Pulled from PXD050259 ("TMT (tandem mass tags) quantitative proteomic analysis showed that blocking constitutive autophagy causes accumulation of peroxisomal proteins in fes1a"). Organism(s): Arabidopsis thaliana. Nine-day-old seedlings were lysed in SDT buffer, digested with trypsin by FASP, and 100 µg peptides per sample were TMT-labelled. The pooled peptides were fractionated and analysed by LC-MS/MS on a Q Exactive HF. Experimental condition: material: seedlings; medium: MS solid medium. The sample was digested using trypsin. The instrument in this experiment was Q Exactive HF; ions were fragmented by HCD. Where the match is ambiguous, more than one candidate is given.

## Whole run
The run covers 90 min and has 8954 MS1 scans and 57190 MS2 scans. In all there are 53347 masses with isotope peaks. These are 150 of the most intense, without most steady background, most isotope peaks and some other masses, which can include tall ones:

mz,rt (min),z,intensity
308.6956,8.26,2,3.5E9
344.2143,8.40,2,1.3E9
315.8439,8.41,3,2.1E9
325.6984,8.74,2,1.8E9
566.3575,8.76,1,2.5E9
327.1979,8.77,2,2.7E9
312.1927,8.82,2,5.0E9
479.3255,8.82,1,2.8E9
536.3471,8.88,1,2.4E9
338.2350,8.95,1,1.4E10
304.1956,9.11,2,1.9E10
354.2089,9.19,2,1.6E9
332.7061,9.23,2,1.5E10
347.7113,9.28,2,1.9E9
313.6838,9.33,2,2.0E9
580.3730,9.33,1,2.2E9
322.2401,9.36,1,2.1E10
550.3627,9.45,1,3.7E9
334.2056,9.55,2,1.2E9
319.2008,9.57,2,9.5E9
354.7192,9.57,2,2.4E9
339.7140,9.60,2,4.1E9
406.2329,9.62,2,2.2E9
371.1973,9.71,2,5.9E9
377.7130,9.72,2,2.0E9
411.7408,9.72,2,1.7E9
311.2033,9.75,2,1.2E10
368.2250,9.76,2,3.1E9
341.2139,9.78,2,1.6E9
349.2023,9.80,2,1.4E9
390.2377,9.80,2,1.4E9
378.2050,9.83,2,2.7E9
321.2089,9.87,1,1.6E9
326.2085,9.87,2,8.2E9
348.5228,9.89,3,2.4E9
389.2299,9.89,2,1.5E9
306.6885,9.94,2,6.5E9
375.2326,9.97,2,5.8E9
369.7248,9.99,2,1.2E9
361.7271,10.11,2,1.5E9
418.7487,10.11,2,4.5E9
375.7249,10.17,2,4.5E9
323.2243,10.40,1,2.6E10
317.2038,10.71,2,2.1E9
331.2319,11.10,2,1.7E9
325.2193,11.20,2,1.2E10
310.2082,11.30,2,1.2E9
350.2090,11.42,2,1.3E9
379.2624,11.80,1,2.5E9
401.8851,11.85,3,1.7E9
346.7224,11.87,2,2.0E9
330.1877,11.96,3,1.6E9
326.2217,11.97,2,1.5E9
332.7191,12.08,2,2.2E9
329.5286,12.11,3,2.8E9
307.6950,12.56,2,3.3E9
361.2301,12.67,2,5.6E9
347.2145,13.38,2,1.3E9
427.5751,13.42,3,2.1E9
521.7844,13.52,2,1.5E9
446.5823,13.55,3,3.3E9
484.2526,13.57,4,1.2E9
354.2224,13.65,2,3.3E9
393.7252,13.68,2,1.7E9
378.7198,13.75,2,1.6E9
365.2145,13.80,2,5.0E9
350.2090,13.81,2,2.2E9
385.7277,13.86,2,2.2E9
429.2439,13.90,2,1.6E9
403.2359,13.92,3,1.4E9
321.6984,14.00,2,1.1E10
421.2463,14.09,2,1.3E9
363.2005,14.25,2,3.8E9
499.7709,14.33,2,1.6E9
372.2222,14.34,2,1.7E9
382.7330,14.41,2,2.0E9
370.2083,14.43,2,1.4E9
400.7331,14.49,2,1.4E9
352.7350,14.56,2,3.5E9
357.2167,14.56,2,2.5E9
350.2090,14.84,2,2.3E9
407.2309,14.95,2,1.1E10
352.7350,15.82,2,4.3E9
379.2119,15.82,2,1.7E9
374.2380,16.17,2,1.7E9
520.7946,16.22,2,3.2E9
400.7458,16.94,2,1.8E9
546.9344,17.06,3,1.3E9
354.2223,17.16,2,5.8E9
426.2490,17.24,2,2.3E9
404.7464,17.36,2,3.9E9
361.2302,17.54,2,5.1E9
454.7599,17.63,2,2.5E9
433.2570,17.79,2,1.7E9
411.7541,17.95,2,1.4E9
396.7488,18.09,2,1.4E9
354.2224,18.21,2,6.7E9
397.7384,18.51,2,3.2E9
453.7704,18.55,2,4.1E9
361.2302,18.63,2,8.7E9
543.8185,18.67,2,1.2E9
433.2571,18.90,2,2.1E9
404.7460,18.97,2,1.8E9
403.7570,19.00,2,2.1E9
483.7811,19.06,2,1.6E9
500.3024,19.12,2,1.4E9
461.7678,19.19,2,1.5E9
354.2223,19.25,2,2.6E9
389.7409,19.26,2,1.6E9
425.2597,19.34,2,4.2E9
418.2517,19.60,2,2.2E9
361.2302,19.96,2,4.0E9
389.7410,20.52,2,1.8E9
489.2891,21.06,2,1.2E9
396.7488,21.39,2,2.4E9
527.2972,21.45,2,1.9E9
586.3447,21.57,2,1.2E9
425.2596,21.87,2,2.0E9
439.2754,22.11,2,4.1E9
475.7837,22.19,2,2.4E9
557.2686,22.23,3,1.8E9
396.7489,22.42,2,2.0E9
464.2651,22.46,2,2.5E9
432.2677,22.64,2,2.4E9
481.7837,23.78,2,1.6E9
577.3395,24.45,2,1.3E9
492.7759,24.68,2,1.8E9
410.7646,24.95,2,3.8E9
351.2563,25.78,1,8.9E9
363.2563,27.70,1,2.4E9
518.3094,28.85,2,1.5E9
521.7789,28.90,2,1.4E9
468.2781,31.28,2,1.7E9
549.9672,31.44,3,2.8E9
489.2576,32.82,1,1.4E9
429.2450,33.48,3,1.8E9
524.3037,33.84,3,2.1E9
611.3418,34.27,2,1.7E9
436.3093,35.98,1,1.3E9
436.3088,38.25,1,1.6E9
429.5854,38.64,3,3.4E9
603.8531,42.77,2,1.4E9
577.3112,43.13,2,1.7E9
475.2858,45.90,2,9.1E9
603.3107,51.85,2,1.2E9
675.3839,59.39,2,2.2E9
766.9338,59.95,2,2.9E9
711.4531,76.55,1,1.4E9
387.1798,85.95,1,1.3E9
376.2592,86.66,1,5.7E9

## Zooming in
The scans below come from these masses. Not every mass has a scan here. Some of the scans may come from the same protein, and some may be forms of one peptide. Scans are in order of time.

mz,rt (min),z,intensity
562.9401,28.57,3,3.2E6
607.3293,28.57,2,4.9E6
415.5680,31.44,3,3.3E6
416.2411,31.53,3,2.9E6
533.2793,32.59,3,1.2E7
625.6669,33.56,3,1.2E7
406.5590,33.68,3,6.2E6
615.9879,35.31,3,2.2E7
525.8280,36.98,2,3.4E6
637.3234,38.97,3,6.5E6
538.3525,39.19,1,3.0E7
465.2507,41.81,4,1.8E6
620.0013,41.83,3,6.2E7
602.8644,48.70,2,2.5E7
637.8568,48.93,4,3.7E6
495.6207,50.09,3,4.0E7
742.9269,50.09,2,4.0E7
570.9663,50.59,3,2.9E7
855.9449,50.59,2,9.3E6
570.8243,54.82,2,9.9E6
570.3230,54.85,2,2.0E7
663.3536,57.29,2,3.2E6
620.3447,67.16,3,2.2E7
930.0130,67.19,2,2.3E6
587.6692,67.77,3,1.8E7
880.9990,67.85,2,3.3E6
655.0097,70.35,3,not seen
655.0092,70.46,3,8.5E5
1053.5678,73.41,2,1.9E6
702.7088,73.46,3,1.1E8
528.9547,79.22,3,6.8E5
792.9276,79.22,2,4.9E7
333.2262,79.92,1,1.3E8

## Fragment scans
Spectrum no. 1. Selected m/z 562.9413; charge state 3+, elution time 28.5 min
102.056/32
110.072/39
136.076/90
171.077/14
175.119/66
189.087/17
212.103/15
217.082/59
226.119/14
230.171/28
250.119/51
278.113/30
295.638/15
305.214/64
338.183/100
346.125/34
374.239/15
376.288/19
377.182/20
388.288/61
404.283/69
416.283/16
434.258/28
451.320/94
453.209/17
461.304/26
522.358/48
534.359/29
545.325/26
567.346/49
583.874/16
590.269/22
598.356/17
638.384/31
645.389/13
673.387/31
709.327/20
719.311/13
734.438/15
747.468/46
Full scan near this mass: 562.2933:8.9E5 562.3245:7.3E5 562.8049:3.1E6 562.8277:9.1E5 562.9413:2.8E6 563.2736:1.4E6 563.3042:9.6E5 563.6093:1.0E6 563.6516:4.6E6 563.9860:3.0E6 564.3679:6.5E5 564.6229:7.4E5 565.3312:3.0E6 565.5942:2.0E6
Candidate peptides:
1) [TMTpro]-VYASNEEHDYR (prob. 0.99)
Protein: Cysteine protease RD19A (RD19A, P43296)
What each peak is: 102.056 E immonium | 110.072 H immonium | 136.076 Y immonium | 175.119 y1 | 295.638 y4^2+ | 305.214 cleaved tag | 338.183 y2 | 376.288 a1 | 404.283 b1 | 453.209 y3 | 567.346 b2 | 590.269 y4 | 638.384 b3 | 719.311 y5

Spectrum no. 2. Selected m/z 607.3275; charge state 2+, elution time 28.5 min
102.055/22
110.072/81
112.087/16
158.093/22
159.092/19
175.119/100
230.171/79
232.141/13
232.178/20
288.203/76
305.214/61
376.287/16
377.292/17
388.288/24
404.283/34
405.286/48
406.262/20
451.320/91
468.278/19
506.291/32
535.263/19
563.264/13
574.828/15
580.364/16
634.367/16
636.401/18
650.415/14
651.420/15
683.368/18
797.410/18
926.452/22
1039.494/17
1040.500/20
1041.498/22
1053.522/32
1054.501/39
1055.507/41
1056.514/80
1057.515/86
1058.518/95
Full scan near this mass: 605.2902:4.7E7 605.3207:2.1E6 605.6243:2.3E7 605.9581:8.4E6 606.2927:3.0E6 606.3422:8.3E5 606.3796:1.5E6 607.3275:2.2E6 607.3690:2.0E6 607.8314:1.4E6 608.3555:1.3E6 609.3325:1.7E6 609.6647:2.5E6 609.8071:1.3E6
Candidate peptides:
1) [TMTpro]-YSQNEIR (prob. 0.99)
Protein: Ubiquitin carboxyl-terminal hydrolase (UCH1, Q9FFF2)
What each peak is: 102.055 E immonium | 112.087 R-NH3 immonium | 158.093 y1-NH3 | 175.119 y1 | 288.203 y2 | 305.214 cleaved tag | 468.278 b1 | 683.368 b3 | 797.410 b4 | 926.452 b5

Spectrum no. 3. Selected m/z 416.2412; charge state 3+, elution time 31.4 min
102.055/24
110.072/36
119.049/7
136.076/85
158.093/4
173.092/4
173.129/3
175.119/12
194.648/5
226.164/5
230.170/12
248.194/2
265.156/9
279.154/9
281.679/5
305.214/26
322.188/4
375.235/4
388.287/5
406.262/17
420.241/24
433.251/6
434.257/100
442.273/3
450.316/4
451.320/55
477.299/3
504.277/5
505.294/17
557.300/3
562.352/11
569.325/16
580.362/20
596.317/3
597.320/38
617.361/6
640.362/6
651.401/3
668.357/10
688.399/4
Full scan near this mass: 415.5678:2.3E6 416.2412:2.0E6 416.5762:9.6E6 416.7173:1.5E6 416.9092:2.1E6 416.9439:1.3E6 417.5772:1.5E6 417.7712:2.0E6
Candidate peptides:
1) [TMTpro]-DHALESIR as its M+2 isotope (prob. 0.80)
2) none of these (prob. 0.20)
Protein: Lysine-specific histone demethylase 1 homolog 1 (LDL1, Q8VXV7), if the peptide is right
What each peak is: 102.055 E immonium | 110.072 H immonium | 158.093 y1-NH3 | 175.119 y1 | 279.154 b2^2+ | 305.214 cleaved tag | 375.235 y3 | 420.241 b1 | 504.277 y4 | 557.300 b2 | 617.361 y5 | 688.399 y6

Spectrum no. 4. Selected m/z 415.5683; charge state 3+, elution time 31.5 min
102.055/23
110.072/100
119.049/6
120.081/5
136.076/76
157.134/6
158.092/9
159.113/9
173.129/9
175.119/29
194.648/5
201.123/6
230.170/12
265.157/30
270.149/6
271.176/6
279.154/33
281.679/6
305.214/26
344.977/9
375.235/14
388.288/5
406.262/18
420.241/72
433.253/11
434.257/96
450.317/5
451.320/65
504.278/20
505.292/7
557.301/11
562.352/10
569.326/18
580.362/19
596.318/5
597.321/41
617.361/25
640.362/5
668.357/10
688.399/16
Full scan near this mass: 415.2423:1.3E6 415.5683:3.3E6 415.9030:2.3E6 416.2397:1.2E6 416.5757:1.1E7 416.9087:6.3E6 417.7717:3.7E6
Candidate peptides:
1) [TMTpro]-DHALESIR (prob. 0.99)
Protein: Lysine-specific histone demethylase 1 homolog 1 (LDL1, Q8VXV7)
What each peak is: 102.055 E immonium | 110.072 H immonium | 158.092 y1-NH3 | 175.119 y1 | 270.149 b2-H2O^2+ | 271.176 y2-NH3 | 279.154 b2^2+ | 305.214 cleaved tag | 375.235 y3 | 420.241 b1 | 504.278 y4 | 557.301 b2 | 617.361 y5 | 688.399 y6

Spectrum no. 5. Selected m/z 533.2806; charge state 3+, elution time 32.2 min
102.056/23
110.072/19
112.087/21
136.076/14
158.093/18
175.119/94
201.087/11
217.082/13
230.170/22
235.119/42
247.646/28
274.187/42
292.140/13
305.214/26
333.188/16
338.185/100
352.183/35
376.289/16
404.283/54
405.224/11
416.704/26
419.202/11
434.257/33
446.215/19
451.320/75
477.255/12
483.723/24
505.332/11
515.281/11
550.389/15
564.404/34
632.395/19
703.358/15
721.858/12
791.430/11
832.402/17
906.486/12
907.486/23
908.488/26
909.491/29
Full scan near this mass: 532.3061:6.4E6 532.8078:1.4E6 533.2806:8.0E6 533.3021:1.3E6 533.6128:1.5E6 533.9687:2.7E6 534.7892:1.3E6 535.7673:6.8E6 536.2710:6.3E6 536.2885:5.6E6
Candidate peptides:
1) [TMTpro]-VLDENNDYRR (prob. 0.98)
Protein: Clathrin heavy chain 2 (CHC2, Q0WLB5)
What each peak is: 102.056 E immonium | 112.087 R-NH3 immonium | 136.076 Y immonium | 158.093 y1-NH3 | 175.119 y1 | 247.646 y3^2+ | 305.214 cleaved tag | 376.289 a1 | 404.283 b1 | 419.202 y6^2+ | 477.255 y3-NH3 | 483.723 y7^2+ | 632.395 b3 | 703.358 b9-H2O^2+

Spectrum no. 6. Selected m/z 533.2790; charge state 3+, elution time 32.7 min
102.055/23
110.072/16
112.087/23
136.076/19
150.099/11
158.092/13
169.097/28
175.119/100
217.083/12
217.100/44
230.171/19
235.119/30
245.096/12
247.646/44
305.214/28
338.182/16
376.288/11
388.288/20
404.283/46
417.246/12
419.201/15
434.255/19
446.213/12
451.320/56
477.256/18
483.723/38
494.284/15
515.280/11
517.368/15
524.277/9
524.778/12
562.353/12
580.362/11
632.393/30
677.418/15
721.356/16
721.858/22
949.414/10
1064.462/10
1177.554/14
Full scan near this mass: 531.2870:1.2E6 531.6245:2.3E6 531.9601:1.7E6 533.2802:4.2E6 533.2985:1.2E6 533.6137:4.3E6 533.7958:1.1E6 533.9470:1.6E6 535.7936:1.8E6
The same precursor as scan 5. Shared peaks include that scan's b1, b3, y1, y3^2+, y6^2+ and y7^2+.
Candidate peptides:
1) [TMTpro]-VLDENNDYRR (prob. 0.99)
Protein: Clathrin heavy chain 2 (CHC2, Q0WLB5)
What each peak is: 102.055 E immonium | 112.087 R-NH3 immonium | 136.076 Y immonium | 158.092 y1-NH3 | 175.119 y1 | 247.646 y3^2+ | 305.214 cleaved tag | 376.288 a1 | 404.283 b1 | 419.201 y6^2+ | 477.256 y3-NH3 | 483.723 y7^2+ | 494.284 y3 | 517.368 b2 | 632.393 b3 | 949.414 y7-NH3

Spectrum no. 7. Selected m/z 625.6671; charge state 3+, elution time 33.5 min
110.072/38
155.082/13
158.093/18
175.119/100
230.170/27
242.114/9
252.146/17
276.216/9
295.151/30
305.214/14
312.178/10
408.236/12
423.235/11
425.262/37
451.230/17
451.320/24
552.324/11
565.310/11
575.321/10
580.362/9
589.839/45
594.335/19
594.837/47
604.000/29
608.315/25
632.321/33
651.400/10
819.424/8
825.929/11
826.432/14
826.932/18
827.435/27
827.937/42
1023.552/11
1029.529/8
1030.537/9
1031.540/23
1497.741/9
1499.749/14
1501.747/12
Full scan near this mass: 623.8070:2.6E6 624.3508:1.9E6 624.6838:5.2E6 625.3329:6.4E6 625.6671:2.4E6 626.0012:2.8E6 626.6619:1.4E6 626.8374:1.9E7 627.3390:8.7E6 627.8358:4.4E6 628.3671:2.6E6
Candidate peptides:
1) [TMTpro]-M[Oxidation]EDERIEAEK[TMTpro] as its M+1 isotope (prob. 0.65)
2) none of these (prob. 0.35)
Protein: Large ribosomal subunit protein bL9c (AT9943_LOCUS12757, A0A7G2EQ94), if the peptide is right
What each peak is: 305.214 cleaved tag | 451.320 y1 | 580.362 y2 | 589.839 y7^2+ | 604.000 p-CH4SO^3+ | 632.321 b3-CH4SO | 651.400 y3

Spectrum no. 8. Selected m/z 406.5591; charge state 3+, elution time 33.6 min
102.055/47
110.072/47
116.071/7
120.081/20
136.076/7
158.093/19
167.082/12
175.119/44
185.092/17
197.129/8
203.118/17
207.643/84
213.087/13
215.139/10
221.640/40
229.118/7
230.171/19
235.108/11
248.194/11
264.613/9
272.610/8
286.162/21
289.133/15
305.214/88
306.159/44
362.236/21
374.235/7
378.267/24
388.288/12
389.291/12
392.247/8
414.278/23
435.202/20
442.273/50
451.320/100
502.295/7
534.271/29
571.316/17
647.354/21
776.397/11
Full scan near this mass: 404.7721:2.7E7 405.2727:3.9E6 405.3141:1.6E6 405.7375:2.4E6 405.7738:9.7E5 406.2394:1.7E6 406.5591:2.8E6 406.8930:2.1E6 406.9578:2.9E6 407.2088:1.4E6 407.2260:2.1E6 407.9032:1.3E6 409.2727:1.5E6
Candidate peptides:
1) [TMTpro]-HELVEMR (prob. 0.99)
Protein: Clathrin heavy chain 2 (CHC2, Q0WLB5) (or a close relative)
What each peak is: 102.055 E immonium | 110.072 H immonium | 158.093 y1-NH3 | 175.119 y1 | 221.640 b1^2+ | 229.118 internal VE | 286.162 b2^2+ | 289.133 y2-NH3 | 305.214 cleaved tag | 306.159 y2 | 414.278 a1 | 435.202 y3 | 442.273 b1 | 534.271 y4 | 571.316 b2 | 647.354 y5 | 776.397 y6

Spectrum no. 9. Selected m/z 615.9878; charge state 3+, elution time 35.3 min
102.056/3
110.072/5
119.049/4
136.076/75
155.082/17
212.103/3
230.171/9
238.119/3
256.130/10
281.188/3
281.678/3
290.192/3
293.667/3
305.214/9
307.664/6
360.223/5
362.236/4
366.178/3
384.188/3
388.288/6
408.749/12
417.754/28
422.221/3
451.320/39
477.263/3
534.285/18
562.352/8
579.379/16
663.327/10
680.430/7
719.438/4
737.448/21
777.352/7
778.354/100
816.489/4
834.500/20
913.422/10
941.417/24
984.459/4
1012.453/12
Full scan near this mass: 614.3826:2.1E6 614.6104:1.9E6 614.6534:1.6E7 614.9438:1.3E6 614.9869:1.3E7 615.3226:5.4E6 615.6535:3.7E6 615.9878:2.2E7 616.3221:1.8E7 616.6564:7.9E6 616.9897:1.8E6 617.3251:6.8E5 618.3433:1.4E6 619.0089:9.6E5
Candidate peptides:
1) [TMTpro]-GGDEDYAPGTQK[TMTpro] (prob. 0.99)
Protein: At1g63610 (F24D7.19, Q9CAC8)
What each peak is: 102.056 E immonium | 136.076 Y immonium | 155.082 internal PG | 238.119 internal PGT-H2O | 256.130 internal PGT | 281.678 y2-NH3^2+ | 290.192 y2^2+ | 305.214 cleaved tag | 360.223 y4-H2O^2+ | 362.236 b1 | 384.188 internal PGTQ | 408.749 y5-H2O^2+ | 417.754 y5^2+ | 451.320 y1 | 534.285 b3 | 562.352 y2-NH3 | 579.379 y2 | 663.327 b4 | 680.430 y3 | 719.438 y4-H2O | 737.448 y4 | 778.354 b5 | 816.489 y5-H2O | 834.500 y5 | 913.422 a6 | 941.417 b6 | 984.459 a7 | 1012.453 b7

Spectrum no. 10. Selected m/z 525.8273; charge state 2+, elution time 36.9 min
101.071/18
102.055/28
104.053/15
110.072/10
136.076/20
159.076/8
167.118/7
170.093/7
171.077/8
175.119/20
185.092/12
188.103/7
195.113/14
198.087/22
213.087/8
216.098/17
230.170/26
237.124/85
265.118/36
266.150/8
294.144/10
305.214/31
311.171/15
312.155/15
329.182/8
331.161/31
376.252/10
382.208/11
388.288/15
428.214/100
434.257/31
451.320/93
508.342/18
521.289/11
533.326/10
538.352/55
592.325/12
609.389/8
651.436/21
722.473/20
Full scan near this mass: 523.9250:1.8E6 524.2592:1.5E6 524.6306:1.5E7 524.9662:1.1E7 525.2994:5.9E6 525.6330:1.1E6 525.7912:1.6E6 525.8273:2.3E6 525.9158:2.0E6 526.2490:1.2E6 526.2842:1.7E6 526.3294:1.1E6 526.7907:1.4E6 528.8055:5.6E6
Candidate peptides:
1) QSIALSK[TMTpro] (prob. 0.99)
Protein: Clathrin heavy chain 2 (CHC2, Q0WLB5) (or a close relative)
What each peak is: 101.071 a1 | 188.103 a2 | 198.087 b2-H2O | 216.098 b2 | 305.214 cleaved tag | 311.171 b3-H2O | 312.155 b3-NH3 | 329.182 b3 | 382.208 b4-H2O | 451.320 y1 | 538.352 y2 | 651.436 y3 | 722.473 y4

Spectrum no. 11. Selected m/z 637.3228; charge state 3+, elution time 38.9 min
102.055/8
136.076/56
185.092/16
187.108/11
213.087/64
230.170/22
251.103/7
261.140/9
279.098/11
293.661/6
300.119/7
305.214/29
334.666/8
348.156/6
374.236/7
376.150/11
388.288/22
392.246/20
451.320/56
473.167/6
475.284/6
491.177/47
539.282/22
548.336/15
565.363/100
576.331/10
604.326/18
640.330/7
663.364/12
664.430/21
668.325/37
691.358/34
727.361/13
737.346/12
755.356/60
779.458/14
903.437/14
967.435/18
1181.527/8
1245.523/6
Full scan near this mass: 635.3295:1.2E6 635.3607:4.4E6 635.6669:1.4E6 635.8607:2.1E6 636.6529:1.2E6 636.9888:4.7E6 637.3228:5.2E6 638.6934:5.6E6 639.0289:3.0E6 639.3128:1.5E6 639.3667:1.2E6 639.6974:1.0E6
Candidate peptides:
1) [TMTpro]-SM[Oxidation]ESPDYDVNK[TMTpro] as its M+1 isotope (prob. 0.99)
Protein: Large ribosomal subunit protein bL9c (AT9943_LOCUS12757, A0A7G2EQ94)
What each peak is: 102.055 E immonium | 136.076 Y immonium | 185.092 internal SP | 213.087 internal PD | 251.103 internal DY-CO | 279.098 internal DY | 300.119 internal SPD | 305.214 cleaved tag | 376.150 internal PDY | 392.246 b1 | 451.320 y1 | 475.284 b2-CH4SO | 491.177 internal PDYD | 539.282 b2 | 548.336 y2-NH3 | 565.363 y2 | 604.326 b3-CH4SO | 640.330 a3 | 664.430 y3 | 668.325 b3 | 691.358 b4-CH4SO | 727.361 a4 | 737.346 b4-H2O | 755.356 b4 | 779.458 y4 | 903.437 b6-CH4SO | 967.435 b6 | 1181.527 b8-CH4SO | 1245.523 b8

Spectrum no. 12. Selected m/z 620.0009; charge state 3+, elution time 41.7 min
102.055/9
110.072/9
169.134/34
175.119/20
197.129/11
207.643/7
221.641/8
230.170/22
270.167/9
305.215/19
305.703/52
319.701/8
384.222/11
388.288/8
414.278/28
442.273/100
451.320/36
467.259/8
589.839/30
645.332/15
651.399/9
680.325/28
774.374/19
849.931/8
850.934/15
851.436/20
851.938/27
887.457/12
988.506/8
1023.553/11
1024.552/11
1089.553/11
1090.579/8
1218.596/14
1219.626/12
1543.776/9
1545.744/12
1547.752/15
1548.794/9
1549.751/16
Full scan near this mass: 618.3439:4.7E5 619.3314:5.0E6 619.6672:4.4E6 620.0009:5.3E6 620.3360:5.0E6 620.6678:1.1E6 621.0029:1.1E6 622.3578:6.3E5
Candidate peptides:
1) [TMTpro]-MEDERIEAEK[TMTpro] (prob. 0.90)
Protein: Large ribosomal subunit protein bL9c (AT9943_LOCUS12757, A0A7G2EQ94)
What each peak is: 102.055 E immonium | 305.215 cleaved tag | 451.320 y1 | 589.839 y7^2+ | 651.399 y3 | 680.325 b3
Further peaks fit a co-eluting peptide: [TMTpro]-HPVETTLENVQER/3 at m/z 619.33, with 175.119 y1 | 645.332 y5 | 774.374 y6 | 887.457 y7 | 988.506 y8 | 1089.553 y9 | 1218.596 y10

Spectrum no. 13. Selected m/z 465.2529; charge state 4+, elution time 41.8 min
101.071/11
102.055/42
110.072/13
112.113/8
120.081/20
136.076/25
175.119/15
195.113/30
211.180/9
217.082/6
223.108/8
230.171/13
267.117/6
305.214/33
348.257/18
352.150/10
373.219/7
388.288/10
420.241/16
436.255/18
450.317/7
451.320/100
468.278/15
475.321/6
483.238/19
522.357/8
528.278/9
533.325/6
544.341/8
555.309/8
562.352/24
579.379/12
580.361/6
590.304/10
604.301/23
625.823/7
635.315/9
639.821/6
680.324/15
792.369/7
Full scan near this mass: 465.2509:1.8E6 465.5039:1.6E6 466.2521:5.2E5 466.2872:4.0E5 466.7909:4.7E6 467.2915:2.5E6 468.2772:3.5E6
Candidate peptides:
1) [TMTpro]-MEDERIEAEK[TMTpro] (prob. 0.99)
Protein: Large ribosomal subunit protein bL9c (AT9943_LOCUS12757, A0A7G2EQ94)
What each peak is: 102.055 E immonium | 305.214 cleaved tag | 436.255 b1 | 451.320 y1 | 483.238 b5^2+ | 528.278 internal ERIE | 562.352 y2-H2O | 580.361 y2 | 604.301 b7^2+ | 639.821 b8^2+ | 680.324 b3

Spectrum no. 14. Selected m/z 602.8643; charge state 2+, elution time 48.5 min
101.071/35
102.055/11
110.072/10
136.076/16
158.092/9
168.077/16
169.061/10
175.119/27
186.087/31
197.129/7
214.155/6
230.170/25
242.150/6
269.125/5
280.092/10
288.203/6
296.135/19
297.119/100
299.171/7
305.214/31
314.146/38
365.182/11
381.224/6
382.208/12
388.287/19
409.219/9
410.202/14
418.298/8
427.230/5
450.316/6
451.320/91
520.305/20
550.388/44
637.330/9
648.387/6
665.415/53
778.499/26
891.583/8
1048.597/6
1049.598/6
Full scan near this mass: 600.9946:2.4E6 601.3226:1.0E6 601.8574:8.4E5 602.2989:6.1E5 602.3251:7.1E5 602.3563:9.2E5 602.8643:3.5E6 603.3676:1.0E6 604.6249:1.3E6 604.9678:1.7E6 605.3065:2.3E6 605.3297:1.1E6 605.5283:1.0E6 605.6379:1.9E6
Candidate peptides:
1) QGQLLDVK[TMTpro] (prob. 0.99)
Protein: Large ribosomal subunit protein bL9c (AT9943_LOCUS12757, A0A7G2EQ94)
What each peak is: 101.071 a1 | 158.092 a2 | 168.077 b2-H2O | 169.061 b2-NH3 | 186.087 b2 | 214.155 internal QL-CO | 242.150 internal QL | 296.135 b3-H2O | 297.119 b3-NH3 | 299.171 internal GQL | 305.214 cleaved tag | 314.146 b3 | 409.219 b4-H2O | 410.202 b4-NH3 | 427.230 b4 | 451.320 y1 | 550.388 y2 | 637.330 b6-H2O | 648.387 y3-NH3 | 665.415 y3 | 778.499 y4 | 891.583 y5

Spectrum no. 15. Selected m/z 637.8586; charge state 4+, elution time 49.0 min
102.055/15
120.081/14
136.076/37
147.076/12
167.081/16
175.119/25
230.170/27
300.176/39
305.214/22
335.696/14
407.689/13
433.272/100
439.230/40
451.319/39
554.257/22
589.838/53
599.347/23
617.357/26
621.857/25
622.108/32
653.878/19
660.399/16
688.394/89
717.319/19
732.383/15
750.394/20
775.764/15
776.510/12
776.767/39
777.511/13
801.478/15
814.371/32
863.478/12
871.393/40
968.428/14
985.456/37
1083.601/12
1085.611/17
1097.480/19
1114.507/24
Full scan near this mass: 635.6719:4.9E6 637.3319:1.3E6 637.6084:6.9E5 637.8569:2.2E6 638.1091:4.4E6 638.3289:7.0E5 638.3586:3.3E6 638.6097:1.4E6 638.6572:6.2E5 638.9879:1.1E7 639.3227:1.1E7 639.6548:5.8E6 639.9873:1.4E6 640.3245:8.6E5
Candidate peptides:
1) [TMTpro]-ELK[TMTpro]M[Oxidation]EDERIEAEK[TMTpro] (prob. 0.90)
Protein: Large ribosomal subunit protein bL9c (AT9943_LOCUS12757, A0A7G2EQ94)
What each peak is: 102.055 E immonium | 305.214 cleaved tag | 451.319 y1 | 589.838 y7^2+ | 621.857 p-CH4SO^4+ | 622.108 p-CH4SO^4+ 13C | 750.394 b7^2+

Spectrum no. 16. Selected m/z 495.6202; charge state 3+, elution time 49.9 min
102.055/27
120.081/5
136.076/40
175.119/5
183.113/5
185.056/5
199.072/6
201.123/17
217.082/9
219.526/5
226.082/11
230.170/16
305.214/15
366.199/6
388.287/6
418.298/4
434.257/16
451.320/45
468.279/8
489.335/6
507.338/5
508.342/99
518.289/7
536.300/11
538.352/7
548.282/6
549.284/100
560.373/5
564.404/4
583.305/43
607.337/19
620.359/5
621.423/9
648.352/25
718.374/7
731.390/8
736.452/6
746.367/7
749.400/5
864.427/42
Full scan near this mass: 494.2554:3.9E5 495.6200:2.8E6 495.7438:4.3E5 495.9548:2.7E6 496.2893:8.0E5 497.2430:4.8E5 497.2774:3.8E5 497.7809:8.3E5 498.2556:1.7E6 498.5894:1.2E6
Candidate peptides:
1) [TMTpro]-EDVTDLGK[TMTpro] (prob. 0.99)
Protein: Large ribosomal subunit protein bL9c (AT9943_LOCUS12757, A0A7G2EQ94)
What each peak is: 102.055 E immonium | 183.113 internal VT-H2O | 199.072 internal TD-H2O | 201.123 internal VT | 217.082 internal TD | 305.214 cleaved tag | 434.257 b1 | 451.320 y1 | 508.342 y2 | 549.284 b2 | 620.359 a3 | 621.423 y3 | 648.352 b3 | 731.390 b4-H2O | 736.452 y4 | 749.400 b4 | 864.427 b5

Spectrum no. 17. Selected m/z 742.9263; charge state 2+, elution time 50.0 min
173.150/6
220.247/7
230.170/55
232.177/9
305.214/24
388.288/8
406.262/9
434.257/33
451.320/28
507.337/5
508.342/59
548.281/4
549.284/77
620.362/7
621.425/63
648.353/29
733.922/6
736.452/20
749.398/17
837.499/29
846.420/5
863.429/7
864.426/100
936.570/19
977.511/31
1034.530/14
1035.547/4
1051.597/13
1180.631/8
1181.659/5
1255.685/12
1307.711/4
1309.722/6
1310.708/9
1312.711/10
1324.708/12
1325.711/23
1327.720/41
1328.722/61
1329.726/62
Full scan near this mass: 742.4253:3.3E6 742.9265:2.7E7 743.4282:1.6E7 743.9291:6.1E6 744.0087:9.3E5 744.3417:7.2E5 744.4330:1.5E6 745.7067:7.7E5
The same neutral mass as scan 16, in a different charge state and at about the same time. Shared peaks include scan 16's b2, b3, b4, b5, y1, y2, y3 and y4.
Candidate peptides:
1) [TMTpro]-EDVTDLGK[TMTpro] (prob. 0.99)
Protein: Large ribosomal subunit protein bL9c (AT9943_LOCUS12757, A0A7G2EQ94)
What each peak is: 305.214 cleaved tag | 406.262 a1 | 434.257 b1 | 451.320 y1 | 508.342 y2 | 549.284 b2 | 620.362 a3 | 621.425 y3 | 648.353 b3 | 733.922 p-H2O^2+ | 736.452 y4 | 749.398 b4 | 837.499 y5 | 846.420 b5-H2O | 864.426 b5 | 936.570 y6 | 977.511 b6 | 1034.530 b7 | 1051.597 y7

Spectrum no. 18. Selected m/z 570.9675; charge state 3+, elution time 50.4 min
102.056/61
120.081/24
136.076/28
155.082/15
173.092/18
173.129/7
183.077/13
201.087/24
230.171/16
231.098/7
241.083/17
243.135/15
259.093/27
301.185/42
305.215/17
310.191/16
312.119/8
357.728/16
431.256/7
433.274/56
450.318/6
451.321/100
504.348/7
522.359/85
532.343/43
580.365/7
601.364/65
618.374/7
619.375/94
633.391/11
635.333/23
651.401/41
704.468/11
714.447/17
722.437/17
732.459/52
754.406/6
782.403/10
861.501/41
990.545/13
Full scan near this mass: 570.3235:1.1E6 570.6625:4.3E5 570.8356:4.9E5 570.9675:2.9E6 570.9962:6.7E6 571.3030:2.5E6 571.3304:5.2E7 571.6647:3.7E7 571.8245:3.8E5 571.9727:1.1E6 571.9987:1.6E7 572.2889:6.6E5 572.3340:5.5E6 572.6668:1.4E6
Candidate peptides:
1) [TMTpro]-ESNFYDAEK[TMTpro] (prob. 0.99)
Protein: Clathrin heavy chain 2 (CHC2, Q0WLB5) (or a close relative)
What each peak is: 102.056 E immonium | 120.081 F immonium | 136.076 Y immonium | 305.215 cleaved tag | 451.321 y1 | 580.365 y2 | 633.391 y3-H2O | 635.333 b3 | 651.401 y3 | 754.406 a4 | 782.403 b4
Further peaks fit a co-eluting peptide: [TMTpro]-QVSIEEAEAK[TMTpro]/3 at m/z 571.33, with 522.359 y2 | 532.343 b2 | 619.375 b3 | 722.437 y4 | 732.459 b4 | 861.501 b5 | 990.545 b6

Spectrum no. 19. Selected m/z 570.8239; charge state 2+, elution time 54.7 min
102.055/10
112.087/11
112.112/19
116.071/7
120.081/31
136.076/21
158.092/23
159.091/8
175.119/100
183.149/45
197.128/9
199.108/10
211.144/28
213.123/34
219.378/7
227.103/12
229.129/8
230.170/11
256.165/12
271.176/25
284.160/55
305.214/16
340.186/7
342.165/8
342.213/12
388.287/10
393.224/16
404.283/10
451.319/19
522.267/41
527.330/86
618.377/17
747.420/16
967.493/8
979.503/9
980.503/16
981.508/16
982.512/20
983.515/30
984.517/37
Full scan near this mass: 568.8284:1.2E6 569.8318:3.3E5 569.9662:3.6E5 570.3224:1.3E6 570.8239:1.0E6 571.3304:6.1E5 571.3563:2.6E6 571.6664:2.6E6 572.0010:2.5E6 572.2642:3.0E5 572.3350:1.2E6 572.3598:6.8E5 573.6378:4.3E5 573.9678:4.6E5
Candidate peptides:
1) [TMTpro]-VVDEFAR as its M+1 isotope (prob. 0.90)
Protein: Uncharacterized protein AT4g17720 (dl4895c, O23612)
What each peak is: 102.055 E immonium | 112.087 R-NH3 immonium | 120.081 F immonium | 158.092 y1-NH3 | 175.119 y1 | 229.129 y2-NH3 | 305.214 cleaved tag | 393.224 y3 | 404.283 b1 | 522.267 y4 | 618.377 b3 | 747.420 b4

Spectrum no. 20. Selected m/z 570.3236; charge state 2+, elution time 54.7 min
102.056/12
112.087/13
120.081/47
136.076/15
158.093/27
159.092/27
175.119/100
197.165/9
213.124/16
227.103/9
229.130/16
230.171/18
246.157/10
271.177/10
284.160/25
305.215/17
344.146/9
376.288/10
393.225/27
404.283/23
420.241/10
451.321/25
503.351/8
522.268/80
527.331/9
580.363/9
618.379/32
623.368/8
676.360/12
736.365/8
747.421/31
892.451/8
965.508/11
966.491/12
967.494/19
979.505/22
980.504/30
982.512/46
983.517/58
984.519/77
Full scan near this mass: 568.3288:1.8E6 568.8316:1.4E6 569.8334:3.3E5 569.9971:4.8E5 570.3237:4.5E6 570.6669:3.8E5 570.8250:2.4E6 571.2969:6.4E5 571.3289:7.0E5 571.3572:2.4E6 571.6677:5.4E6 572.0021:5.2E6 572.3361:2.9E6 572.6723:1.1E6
Candidate peptides:
1) [TMTpro]-VVDEFAR (prob. 0.99)
Protein: Uncharacterized protein AT4g17720 (dl4895c, O23612)
What each peak is: 102.056 E immonium | 112.087 R-NH3 immonium | 120.081 F immonium | 158.093 y1-NH3 | 175.119 y1 | 229.130 y2-NH3 | 246.157 y2 | 305.215 cleaved tag | 344.146 internal VDE | 376.288 a1 | 393.225 y3 | 404.283 b1 | 503.351 b2 | 522.268 y4 | 618.379 b3 | 736.365 y6 | 747.421 b4

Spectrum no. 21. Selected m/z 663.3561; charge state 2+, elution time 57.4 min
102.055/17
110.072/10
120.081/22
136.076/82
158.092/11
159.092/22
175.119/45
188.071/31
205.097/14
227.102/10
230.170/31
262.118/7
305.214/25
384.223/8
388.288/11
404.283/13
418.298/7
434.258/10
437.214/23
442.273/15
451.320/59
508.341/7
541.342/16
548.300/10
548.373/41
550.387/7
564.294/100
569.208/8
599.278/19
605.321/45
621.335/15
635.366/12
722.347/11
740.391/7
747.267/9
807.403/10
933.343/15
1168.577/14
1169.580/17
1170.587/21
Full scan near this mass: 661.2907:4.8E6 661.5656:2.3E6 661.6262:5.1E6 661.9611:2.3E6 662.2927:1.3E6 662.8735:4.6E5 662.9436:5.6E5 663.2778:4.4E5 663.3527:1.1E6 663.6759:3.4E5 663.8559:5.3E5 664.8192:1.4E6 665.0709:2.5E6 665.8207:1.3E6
Candidate peptides:
1) [TMTpro]-VAEGIDFDR (prob. 0.90)
Protein: General transcription and DNA repair factor IIH helicase subunit XPD (XPD, Q8W4M7)
What each peak is: 102.055 E immonium | 120.081 F immonium | 158.092 y1-NH3 | 175.119 y1 | 305.214 cleaved tag | 404.283 b1 | 437.214 y3 | 722.347 y6

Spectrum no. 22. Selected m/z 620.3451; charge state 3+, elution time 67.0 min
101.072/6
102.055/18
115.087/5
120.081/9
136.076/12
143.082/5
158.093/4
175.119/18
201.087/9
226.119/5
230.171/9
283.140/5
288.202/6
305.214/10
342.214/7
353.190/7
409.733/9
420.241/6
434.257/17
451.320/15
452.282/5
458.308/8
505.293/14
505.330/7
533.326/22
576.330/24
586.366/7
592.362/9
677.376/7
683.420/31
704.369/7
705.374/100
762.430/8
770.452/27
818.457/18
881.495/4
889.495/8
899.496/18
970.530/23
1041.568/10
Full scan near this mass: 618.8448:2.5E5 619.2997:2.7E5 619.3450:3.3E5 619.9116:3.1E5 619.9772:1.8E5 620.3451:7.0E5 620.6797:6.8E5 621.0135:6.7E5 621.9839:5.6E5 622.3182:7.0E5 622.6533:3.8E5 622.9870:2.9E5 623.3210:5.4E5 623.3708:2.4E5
Candidate peptides:
1) [TMTpro]-EAAELAAESPQGILR (prob. 0.99)
Protein: Clathrin heavy chain 2 (CHC2, Q0WLB5) (or a close relative)
What each peak is: 101.072 Q immonium | 102.055 E immonium | 115.087 internal AA-CO | 143.082 internal AA | 158.093 y1-NH3 | 175.119 y1 | 201.087 internal AE | 226.119 internal PQ | 283.140 internal PQG | 288.202 y2 | 305.214 cleaved tag | 342.214 y6^2+ | 434.257 b1 | 458.308 y4 | 505.293 b2 | 576.330 b3 | 586.366 y5 | 677.376 a4 | 683.420 y6 | 705.374 b4 | 770.452 y7 | 818.457 b5 | 889.495 b6 | 899.496 y8 | 970.530 y9 | 1041.568 y10

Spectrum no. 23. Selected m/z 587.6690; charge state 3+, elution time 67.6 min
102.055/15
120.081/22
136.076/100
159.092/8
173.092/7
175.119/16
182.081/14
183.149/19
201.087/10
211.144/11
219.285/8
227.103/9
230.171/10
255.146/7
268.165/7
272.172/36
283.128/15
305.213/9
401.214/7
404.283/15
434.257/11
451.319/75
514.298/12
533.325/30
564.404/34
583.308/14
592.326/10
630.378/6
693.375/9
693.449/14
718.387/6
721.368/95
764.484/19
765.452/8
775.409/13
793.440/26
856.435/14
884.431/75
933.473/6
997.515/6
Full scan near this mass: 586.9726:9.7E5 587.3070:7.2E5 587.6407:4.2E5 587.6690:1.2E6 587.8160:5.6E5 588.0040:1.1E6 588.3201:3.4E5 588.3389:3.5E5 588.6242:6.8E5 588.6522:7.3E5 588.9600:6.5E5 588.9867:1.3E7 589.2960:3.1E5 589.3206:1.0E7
Candidate peptides:
1) [TMTpro]-ETGEYIAELK[TMTpro] (prob. 0.99)
Protein: Large ribosomal subunit protein bL9c (AT9943_LOCUS12757, A0A7G2EQ94)
What each peak is: 102.055 E immonium | 136.076 Y immonium | 173.092 internal AE-CO | 201.087 internal AE | 305.213 cleaved tag | 434.257 b1 | 451.319 y1 | 564.404 y2 | 592.326 b3 | 693.375 a4 | 693.449 y3 | 721.368 b4 | 764.484 y4 | 856.435 a5 | 884.431 b5 | 997.515 b6

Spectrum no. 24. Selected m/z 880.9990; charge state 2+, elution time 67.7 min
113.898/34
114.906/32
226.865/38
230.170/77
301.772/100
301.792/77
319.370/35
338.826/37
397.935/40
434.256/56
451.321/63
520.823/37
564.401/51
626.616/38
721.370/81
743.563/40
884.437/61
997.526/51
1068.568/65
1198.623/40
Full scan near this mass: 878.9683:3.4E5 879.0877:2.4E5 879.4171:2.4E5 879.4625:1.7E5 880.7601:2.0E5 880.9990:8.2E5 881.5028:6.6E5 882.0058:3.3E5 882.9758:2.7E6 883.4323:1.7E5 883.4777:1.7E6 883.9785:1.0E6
Same neutral mass as scan 23, at another charge and at about the same time. Shared peaks include scan 23's b1, b4, b5, b6, y1 and y2.
Candidate peptides:
1) [TMTpro]-ETGEYIAELK[TMTpro] (prob. 0.99)
Protein: Large ribosomal subunit protein bL9c (AT9943_LOCUS12757, A0A7G2EQ94)
What each peak is: 434.256 b1 | 451.321 y1 | 520.823 y6^2+ | 564.401 y2 | 721.370 b4 | 884.437 b5 | 997.526 b6 | 1068.568 b7

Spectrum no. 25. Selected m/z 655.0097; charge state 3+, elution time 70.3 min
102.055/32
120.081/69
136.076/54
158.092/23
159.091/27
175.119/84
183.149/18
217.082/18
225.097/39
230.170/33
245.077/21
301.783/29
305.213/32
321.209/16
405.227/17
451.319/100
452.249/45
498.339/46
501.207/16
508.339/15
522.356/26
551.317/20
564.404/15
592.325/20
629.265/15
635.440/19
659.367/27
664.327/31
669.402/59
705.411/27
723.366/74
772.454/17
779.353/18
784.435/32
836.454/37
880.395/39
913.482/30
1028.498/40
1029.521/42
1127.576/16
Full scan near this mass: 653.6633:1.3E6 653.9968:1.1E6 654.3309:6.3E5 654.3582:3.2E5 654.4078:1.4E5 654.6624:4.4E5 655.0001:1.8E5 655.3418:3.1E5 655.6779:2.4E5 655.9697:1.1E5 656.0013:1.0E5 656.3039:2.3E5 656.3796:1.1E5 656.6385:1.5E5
Candidate peptides:
1) [TMTpro]-M[Oxidation]VN[Deamidated]GLVDEDGNPLLR (prob. 0.95)
Protein: DEAD-box ATP-dependent RNA helicase 22 (RH22, Q944S1)
What each peak is: 102.055 E immonium | 158.092 y1-NH3 | 175.119 y1 | 305.213 cleaved tag | 452.249 b1 | 498.339 y4 | 551.317 b2 | 659.367 b4-CH4SO | 669.402 y6 | 723.366 b4 | 772.454 b5-CH4SO | 784.435 y7 | 836.454 b5 | 913.482 y8 | 1028.498 y9 | 1127.576 y10

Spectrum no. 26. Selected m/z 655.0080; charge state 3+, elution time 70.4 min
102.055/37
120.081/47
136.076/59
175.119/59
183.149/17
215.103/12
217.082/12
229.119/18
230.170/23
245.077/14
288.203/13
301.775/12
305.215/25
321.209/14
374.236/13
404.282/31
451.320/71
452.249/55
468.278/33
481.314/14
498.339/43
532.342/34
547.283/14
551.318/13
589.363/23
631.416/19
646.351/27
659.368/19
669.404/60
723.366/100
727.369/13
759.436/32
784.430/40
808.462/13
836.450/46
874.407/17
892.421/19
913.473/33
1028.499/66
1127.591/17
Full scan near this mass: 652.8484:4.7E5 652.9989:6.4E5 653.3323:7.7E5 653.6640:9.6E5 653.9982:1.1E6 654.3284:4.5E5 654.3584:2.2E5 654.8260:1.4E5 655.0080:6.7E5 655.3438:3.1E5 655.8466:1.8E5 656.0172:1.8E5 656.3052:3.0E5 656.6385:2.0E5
Same precursor as scan 25 and at about the same time. The peaks in common include that scan's b4, b5, y1, y4, y6, y7, y8 and y9.
Candidate peptides:
1) [TMTpro]-M[Oxidation]VN[Deamidated]GLVDEDGNPLLR (prob. 0.95)
Protein: DEAD-box ATP-dependent RNA helicase 22 (RH22, Q944S1)
What each peak is: 102.055 E immonium | 175.119 y1 | 215.103 internal VN[Deamidated] | 217.082 internal DE-CO | 245.077 internal DE | 288.203 y2 | 305.215 cleaved tag | 452.249 b1 | 481.314 y4-NH3 | 498.339 y4 | 551.318 b2 | 659.368 b4-CH4SO | 669.404 y6 | 723.366 b4 | 784.430 y7 | 836.450 b5 | 913.473 y8 | 1028.499 y9

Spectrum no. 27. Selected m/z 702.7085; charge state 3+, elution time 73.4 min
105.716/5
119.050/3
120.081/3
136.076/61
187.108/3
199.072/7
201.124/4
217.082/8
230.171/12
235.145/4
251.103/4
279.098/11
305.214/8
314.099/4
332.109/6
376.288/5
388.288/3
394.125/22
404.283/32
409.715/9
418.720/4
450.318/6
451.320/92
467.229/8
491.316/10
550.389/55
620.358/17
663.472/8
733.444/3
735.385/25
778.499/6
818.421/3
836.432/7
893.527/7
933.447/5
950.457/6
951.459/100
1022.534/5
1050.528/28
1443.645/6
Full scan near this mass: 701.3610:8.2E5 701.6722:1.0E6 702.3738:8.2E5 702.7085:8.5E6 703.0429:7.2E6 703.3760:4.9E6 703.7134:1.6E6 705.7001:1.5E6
Candidate peptides:
1) [TMTpro]-VSEDTDVYDDLVK[TMTpro] (prob. 0.99)
Protein: Clathrin heavy chain 2 (CHC2, Q0WLB5)
What each peak is: 136.076 Y immonium | 199.072 internal SE-H2O | 217.082 internal SE | 251.103 internal YD-CO | 279.098 internal YD | 305.214 cleaved tag | 314.099 internal SED-H2O | 332.109 internal SED | 376.288 a1 | 394.125 internal YDD | 404.283 b1 | 451.320 y1 | 491.316 b2 | 550.389 y2 | 620.358 b3 | 663.472 y3 | 735.385 b4 | 778.499 y4 | 818.421 b5-H2O | 836.432 b5 | 893.527 y5 | 933.447 b6-H2O | 951.459 b6 | 1022.534 a7 | 1050.528 b7 | 1443.645 b10

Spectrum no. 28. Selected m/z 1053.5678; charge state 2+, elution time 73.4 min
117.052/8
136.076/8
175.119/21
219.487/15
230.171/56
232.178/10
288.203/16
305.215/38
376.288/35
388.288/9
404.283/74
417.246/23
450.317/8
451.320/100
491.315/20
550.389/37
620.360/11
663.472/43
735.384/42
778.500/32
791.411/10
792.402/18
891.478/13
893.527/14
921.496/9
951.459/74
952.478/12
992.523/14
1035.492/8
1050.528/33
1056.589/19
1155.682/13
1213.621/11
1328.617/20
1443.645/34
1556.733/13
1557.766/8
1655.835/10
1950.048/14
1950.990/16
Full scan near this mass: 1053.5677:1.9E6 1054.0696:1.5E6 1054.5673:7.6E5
Same neutral mass as scan 27, in a different charge state and at about the same time. Shared peaks include scan 27's b6, b7, b10, y1, y2, y3, y4 and y5.
Candidate peptides:
1) [TMTpro]-VSEDTDVYDDLVK[TMTpro] (prob. 0.90)
Protein: Clathrin heavy chain 2 (CHC2, Q0WLB5)
What each peak is: 136.076 Y immonium | 305.215 cleaved tag | 376.288 a1 | 404.283 b1 | 451.320 y1 | 491.315 b2 | 550.389 y2 | 620.360 b3 | 663.472 y3 | 735.384 b4 | 778.500 y4 | 893.527 y5 | 951.459 b6 | 1050.528 b7 | 1056.589 y6 | 1328.617 b9 | 1443.645 b10 | 1556.733 b11

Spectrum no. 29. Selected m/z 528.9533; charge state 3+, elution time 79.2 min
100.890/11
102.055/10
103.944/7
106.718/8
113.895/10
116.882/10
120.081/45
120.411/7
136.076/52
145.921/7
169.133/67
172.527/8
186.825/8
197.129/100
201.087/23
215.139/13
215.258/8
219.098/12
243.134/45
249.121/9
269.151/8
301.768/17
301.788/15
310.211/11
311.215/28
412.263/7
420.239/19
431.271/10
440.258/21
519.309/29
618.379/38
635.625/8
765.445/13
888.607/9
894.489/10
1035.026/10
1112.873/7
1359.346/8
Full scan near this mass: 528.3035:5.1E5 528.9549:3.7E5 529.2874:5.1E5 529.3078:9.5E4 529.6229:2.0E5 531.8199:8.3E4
Candidate peptides:
1) [TMTpro]-DVVFEYPVIEA (prob. 0.99)
Protein: Small ribosomal subunit protein eS7y (RPS7B, Q9M885)
What each peak is: 102.055 E immonium | 120.081 F immonium | 136.076 Y immonium | 201.087 y2-H2O | 219.098 y2 | 310.211 internal PVI | 420.239 b1 | 519.309 b2 | 618.379 b3 | 765.445 b4 | 894.489 b5

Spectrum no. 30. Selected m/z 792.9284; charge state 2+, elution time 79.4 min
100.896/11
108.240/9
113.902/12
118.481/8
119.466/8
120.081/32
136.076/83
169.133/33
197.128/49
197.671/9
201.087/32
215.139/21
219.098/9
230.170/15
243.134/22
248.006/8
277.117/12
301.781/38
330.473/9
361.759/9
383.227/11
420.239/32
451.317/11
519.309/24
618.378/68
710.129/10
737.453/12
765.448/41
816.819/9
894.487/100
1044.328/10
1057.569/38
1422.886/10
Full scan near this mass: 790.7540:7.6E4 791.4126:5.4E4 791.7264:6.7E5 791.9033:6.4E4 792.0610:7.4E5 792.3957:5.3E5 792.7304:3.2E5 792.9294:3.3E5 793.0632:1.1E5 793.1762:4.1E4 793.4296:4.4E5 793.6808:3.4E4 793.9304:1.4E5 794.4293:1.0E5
Same neutral mass as scan 29, in a different charge state and at about the same time. Recurring here: that scan's b1, b2, b3, b4, b5 and y2.
Candidate peptides:
1) [TMTpro]-DVVFEYPVIEA (prob. 0.99)
Protein: Small ribosomal subunit protein eS7y (RPS7B, Q9M885)
What each peak is: 120.081 F immonium | 136.076 Y immonium | 169.133 internal PV-CO | 197.128 internal PV | 201.087 y2-H2O | 215.139 internal IE-CO | 219.098 y2 | 243.134 internal IE | 277.117 internal FE | 420.239 b1 | 519.309 b2 | 618.378 b3 | 737.453 a4 | 765.448 b4 | 894.487 b5

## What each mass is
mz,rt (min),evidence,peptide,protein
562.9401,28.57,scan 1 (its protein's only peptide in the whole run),[TMTpro]-VYASNEEHDYR,RD19A (rests on one peptide)
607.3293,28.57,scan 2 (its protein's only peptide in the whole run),[TMTpro]-YSQNEIR,UCH1 (rests on one peptide)
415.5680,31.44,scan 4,[TMTpro]-DHALESIR,LDL1
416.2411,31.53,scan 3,[TMTpro]-DHALESIR as its M+2 isotope (uncertain),"LDL1, if the peptide is right"
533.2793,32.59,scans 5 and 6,[TMTpro]-VLDENNDYRR,CHC2
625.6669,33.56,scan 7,[TMTpro]-M[Oxidation]EDERIEAEK[TMTpro] as its M+1 isotope (uncertain),"Large ribosomal subunit protein bL9c (A0A7G2EQ94), if the peptide is right"
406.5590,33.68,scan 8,[TMTpro]-HELVEMR,CHC2 (or a close relative)
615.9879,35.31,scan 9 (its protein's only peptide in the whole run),[TMTpro]-GGDEDYAPGTQK[TMTpro],F24D7.19 (rests on one peptide)
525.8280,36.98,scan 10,QSIALSK[TMTpro],CHC2 (or a close relative)
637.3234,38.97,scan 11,[TMTpro]-SM[Oxidation]ESPDYDVNK[TMTpro] as its M+1 isotope,Large ribosomal subunit protein bL9c (A0A7G2EQ94)
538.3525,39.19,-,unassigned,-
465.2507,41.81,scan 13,[TMTpro]-MEDERIEAEK[TMTpro],Large ribosomal subunit protein bL9c (A0A7G2EQ94)
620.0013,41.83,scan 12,[TMTpro]-MEDERIEAEK[TMTpro],Large ribosomal subunit protein bL9c (A0A7G2EQ94)
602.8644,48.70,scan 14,QGQLLDVK[TMTpro],Large ribosomal subunit protein bL9c (A0A7G2EQ94)
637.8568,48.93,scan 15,[TMTpro]-ELK[TMTpro]M[Oxidation]EDERIEAEK[TMTpro],Large ribosomal subunit protein bL9c (A0A7G2EQ94)
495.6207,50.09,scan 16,[TMTpro]-EDVTDLGK[TMTpro],Large ribosomal subunit protein bL9c (A0A7G2EQ94)
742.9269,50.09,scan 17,[TMTpro]-EDVTDLGK[TMTpro],Large ribosomal subunit protein bL9c (A0A7G2EQ94)
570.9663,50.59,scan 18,[TMTpro]-ESNFYDAEK[TMTpro],CHC2 (or a close relative)
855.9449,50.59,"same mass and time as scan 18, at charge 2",[TMTpro]-ESNFYDAEK[TMTpro],CHC2 (or a close relative)
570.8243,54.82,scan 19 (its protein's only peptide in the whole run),[TMTpro]-VVDEFAR as its M+1 isotope,Uncharacterized protein AT4g17720 (O23612) (rests on one peptide)
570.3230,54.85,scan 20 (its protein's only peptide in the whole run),[TMTpro]-VVDEFAR,Uncharacterized protein AT4g17720 (O23612) (rests on one peptide)
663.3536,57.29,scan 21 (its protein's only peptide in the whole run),[TMTpro]-VAEGIDFDR,XPD (rests on one peptide)
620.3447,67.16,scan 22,[TMTpro]-EAAELAAESPQGILR,CHC2 (or a close relative)
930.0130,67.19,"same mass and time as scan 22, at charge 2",[TMTpro]-EAAELAAESPQGILR,CHC2 (or a close relative)
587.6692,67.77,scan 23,[TMTpro]-ETGEYIAELK[TMTpro],Large ribosomal subunit protein bL9c (A0A7G2EQ94)
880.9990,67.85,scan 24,[TMTpro]-ETGEYIAELK[TMTpro],Large ribosomal subunit protein bL9c (A0A7G2EQ94)
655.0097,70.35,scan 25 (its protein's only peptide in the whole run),[TMTpro]-M[Oxidation]VN[Deamidated]GLVDEDGNPLLR,RH22 (rests on one peptide)
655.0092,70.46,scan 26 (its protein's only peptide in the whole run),[TMTpro]-M[Oxidation]VN[Deamidated]GLVDEDGNPLLR,RH22 (rests on one peptide)
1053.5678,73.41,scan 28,[TMTpro]-VSEDTDVYDDLVK[TMTpro],CHC2
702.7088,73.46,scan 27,[TMTpro]-VSEDTDVYDDLVK[TMTpro],CHC2
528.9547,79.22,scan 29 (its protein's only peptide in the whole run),[TMTpro]-DVVFEYPVIEA,RPS7B (rests on one peptide)
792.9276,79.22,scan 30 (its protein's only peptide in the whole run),[TMTpro]-DVVFEYPVIEA,RPS7B (rests on one peptide)
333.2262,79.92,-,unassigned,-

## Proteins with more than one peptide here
- Scans 5, 6, 8, 10, 18, 22, 27 and 28: 6 peptides of Clathrin heavy chain 2 (CHC2, Q0WLB5). These scans cover residues 392-406, 764-772, 973-982, 1157-1169, 1516-1522 and 1537-1543 of its 1703 residues. 4 of the peptides could also come from a close relative.
- Scans 11, 12, 13, 14, 15, 16, 17, 23 and 24: 6 peptides of Large ribosomal subunit protein bL9c (AT9943_LOCUS12757, A0A7G2EQ94). These scans cover residues 698-708, 880-895, 919-931 and 996-1005 of its 1021 residues. Scan 7 may belong here too.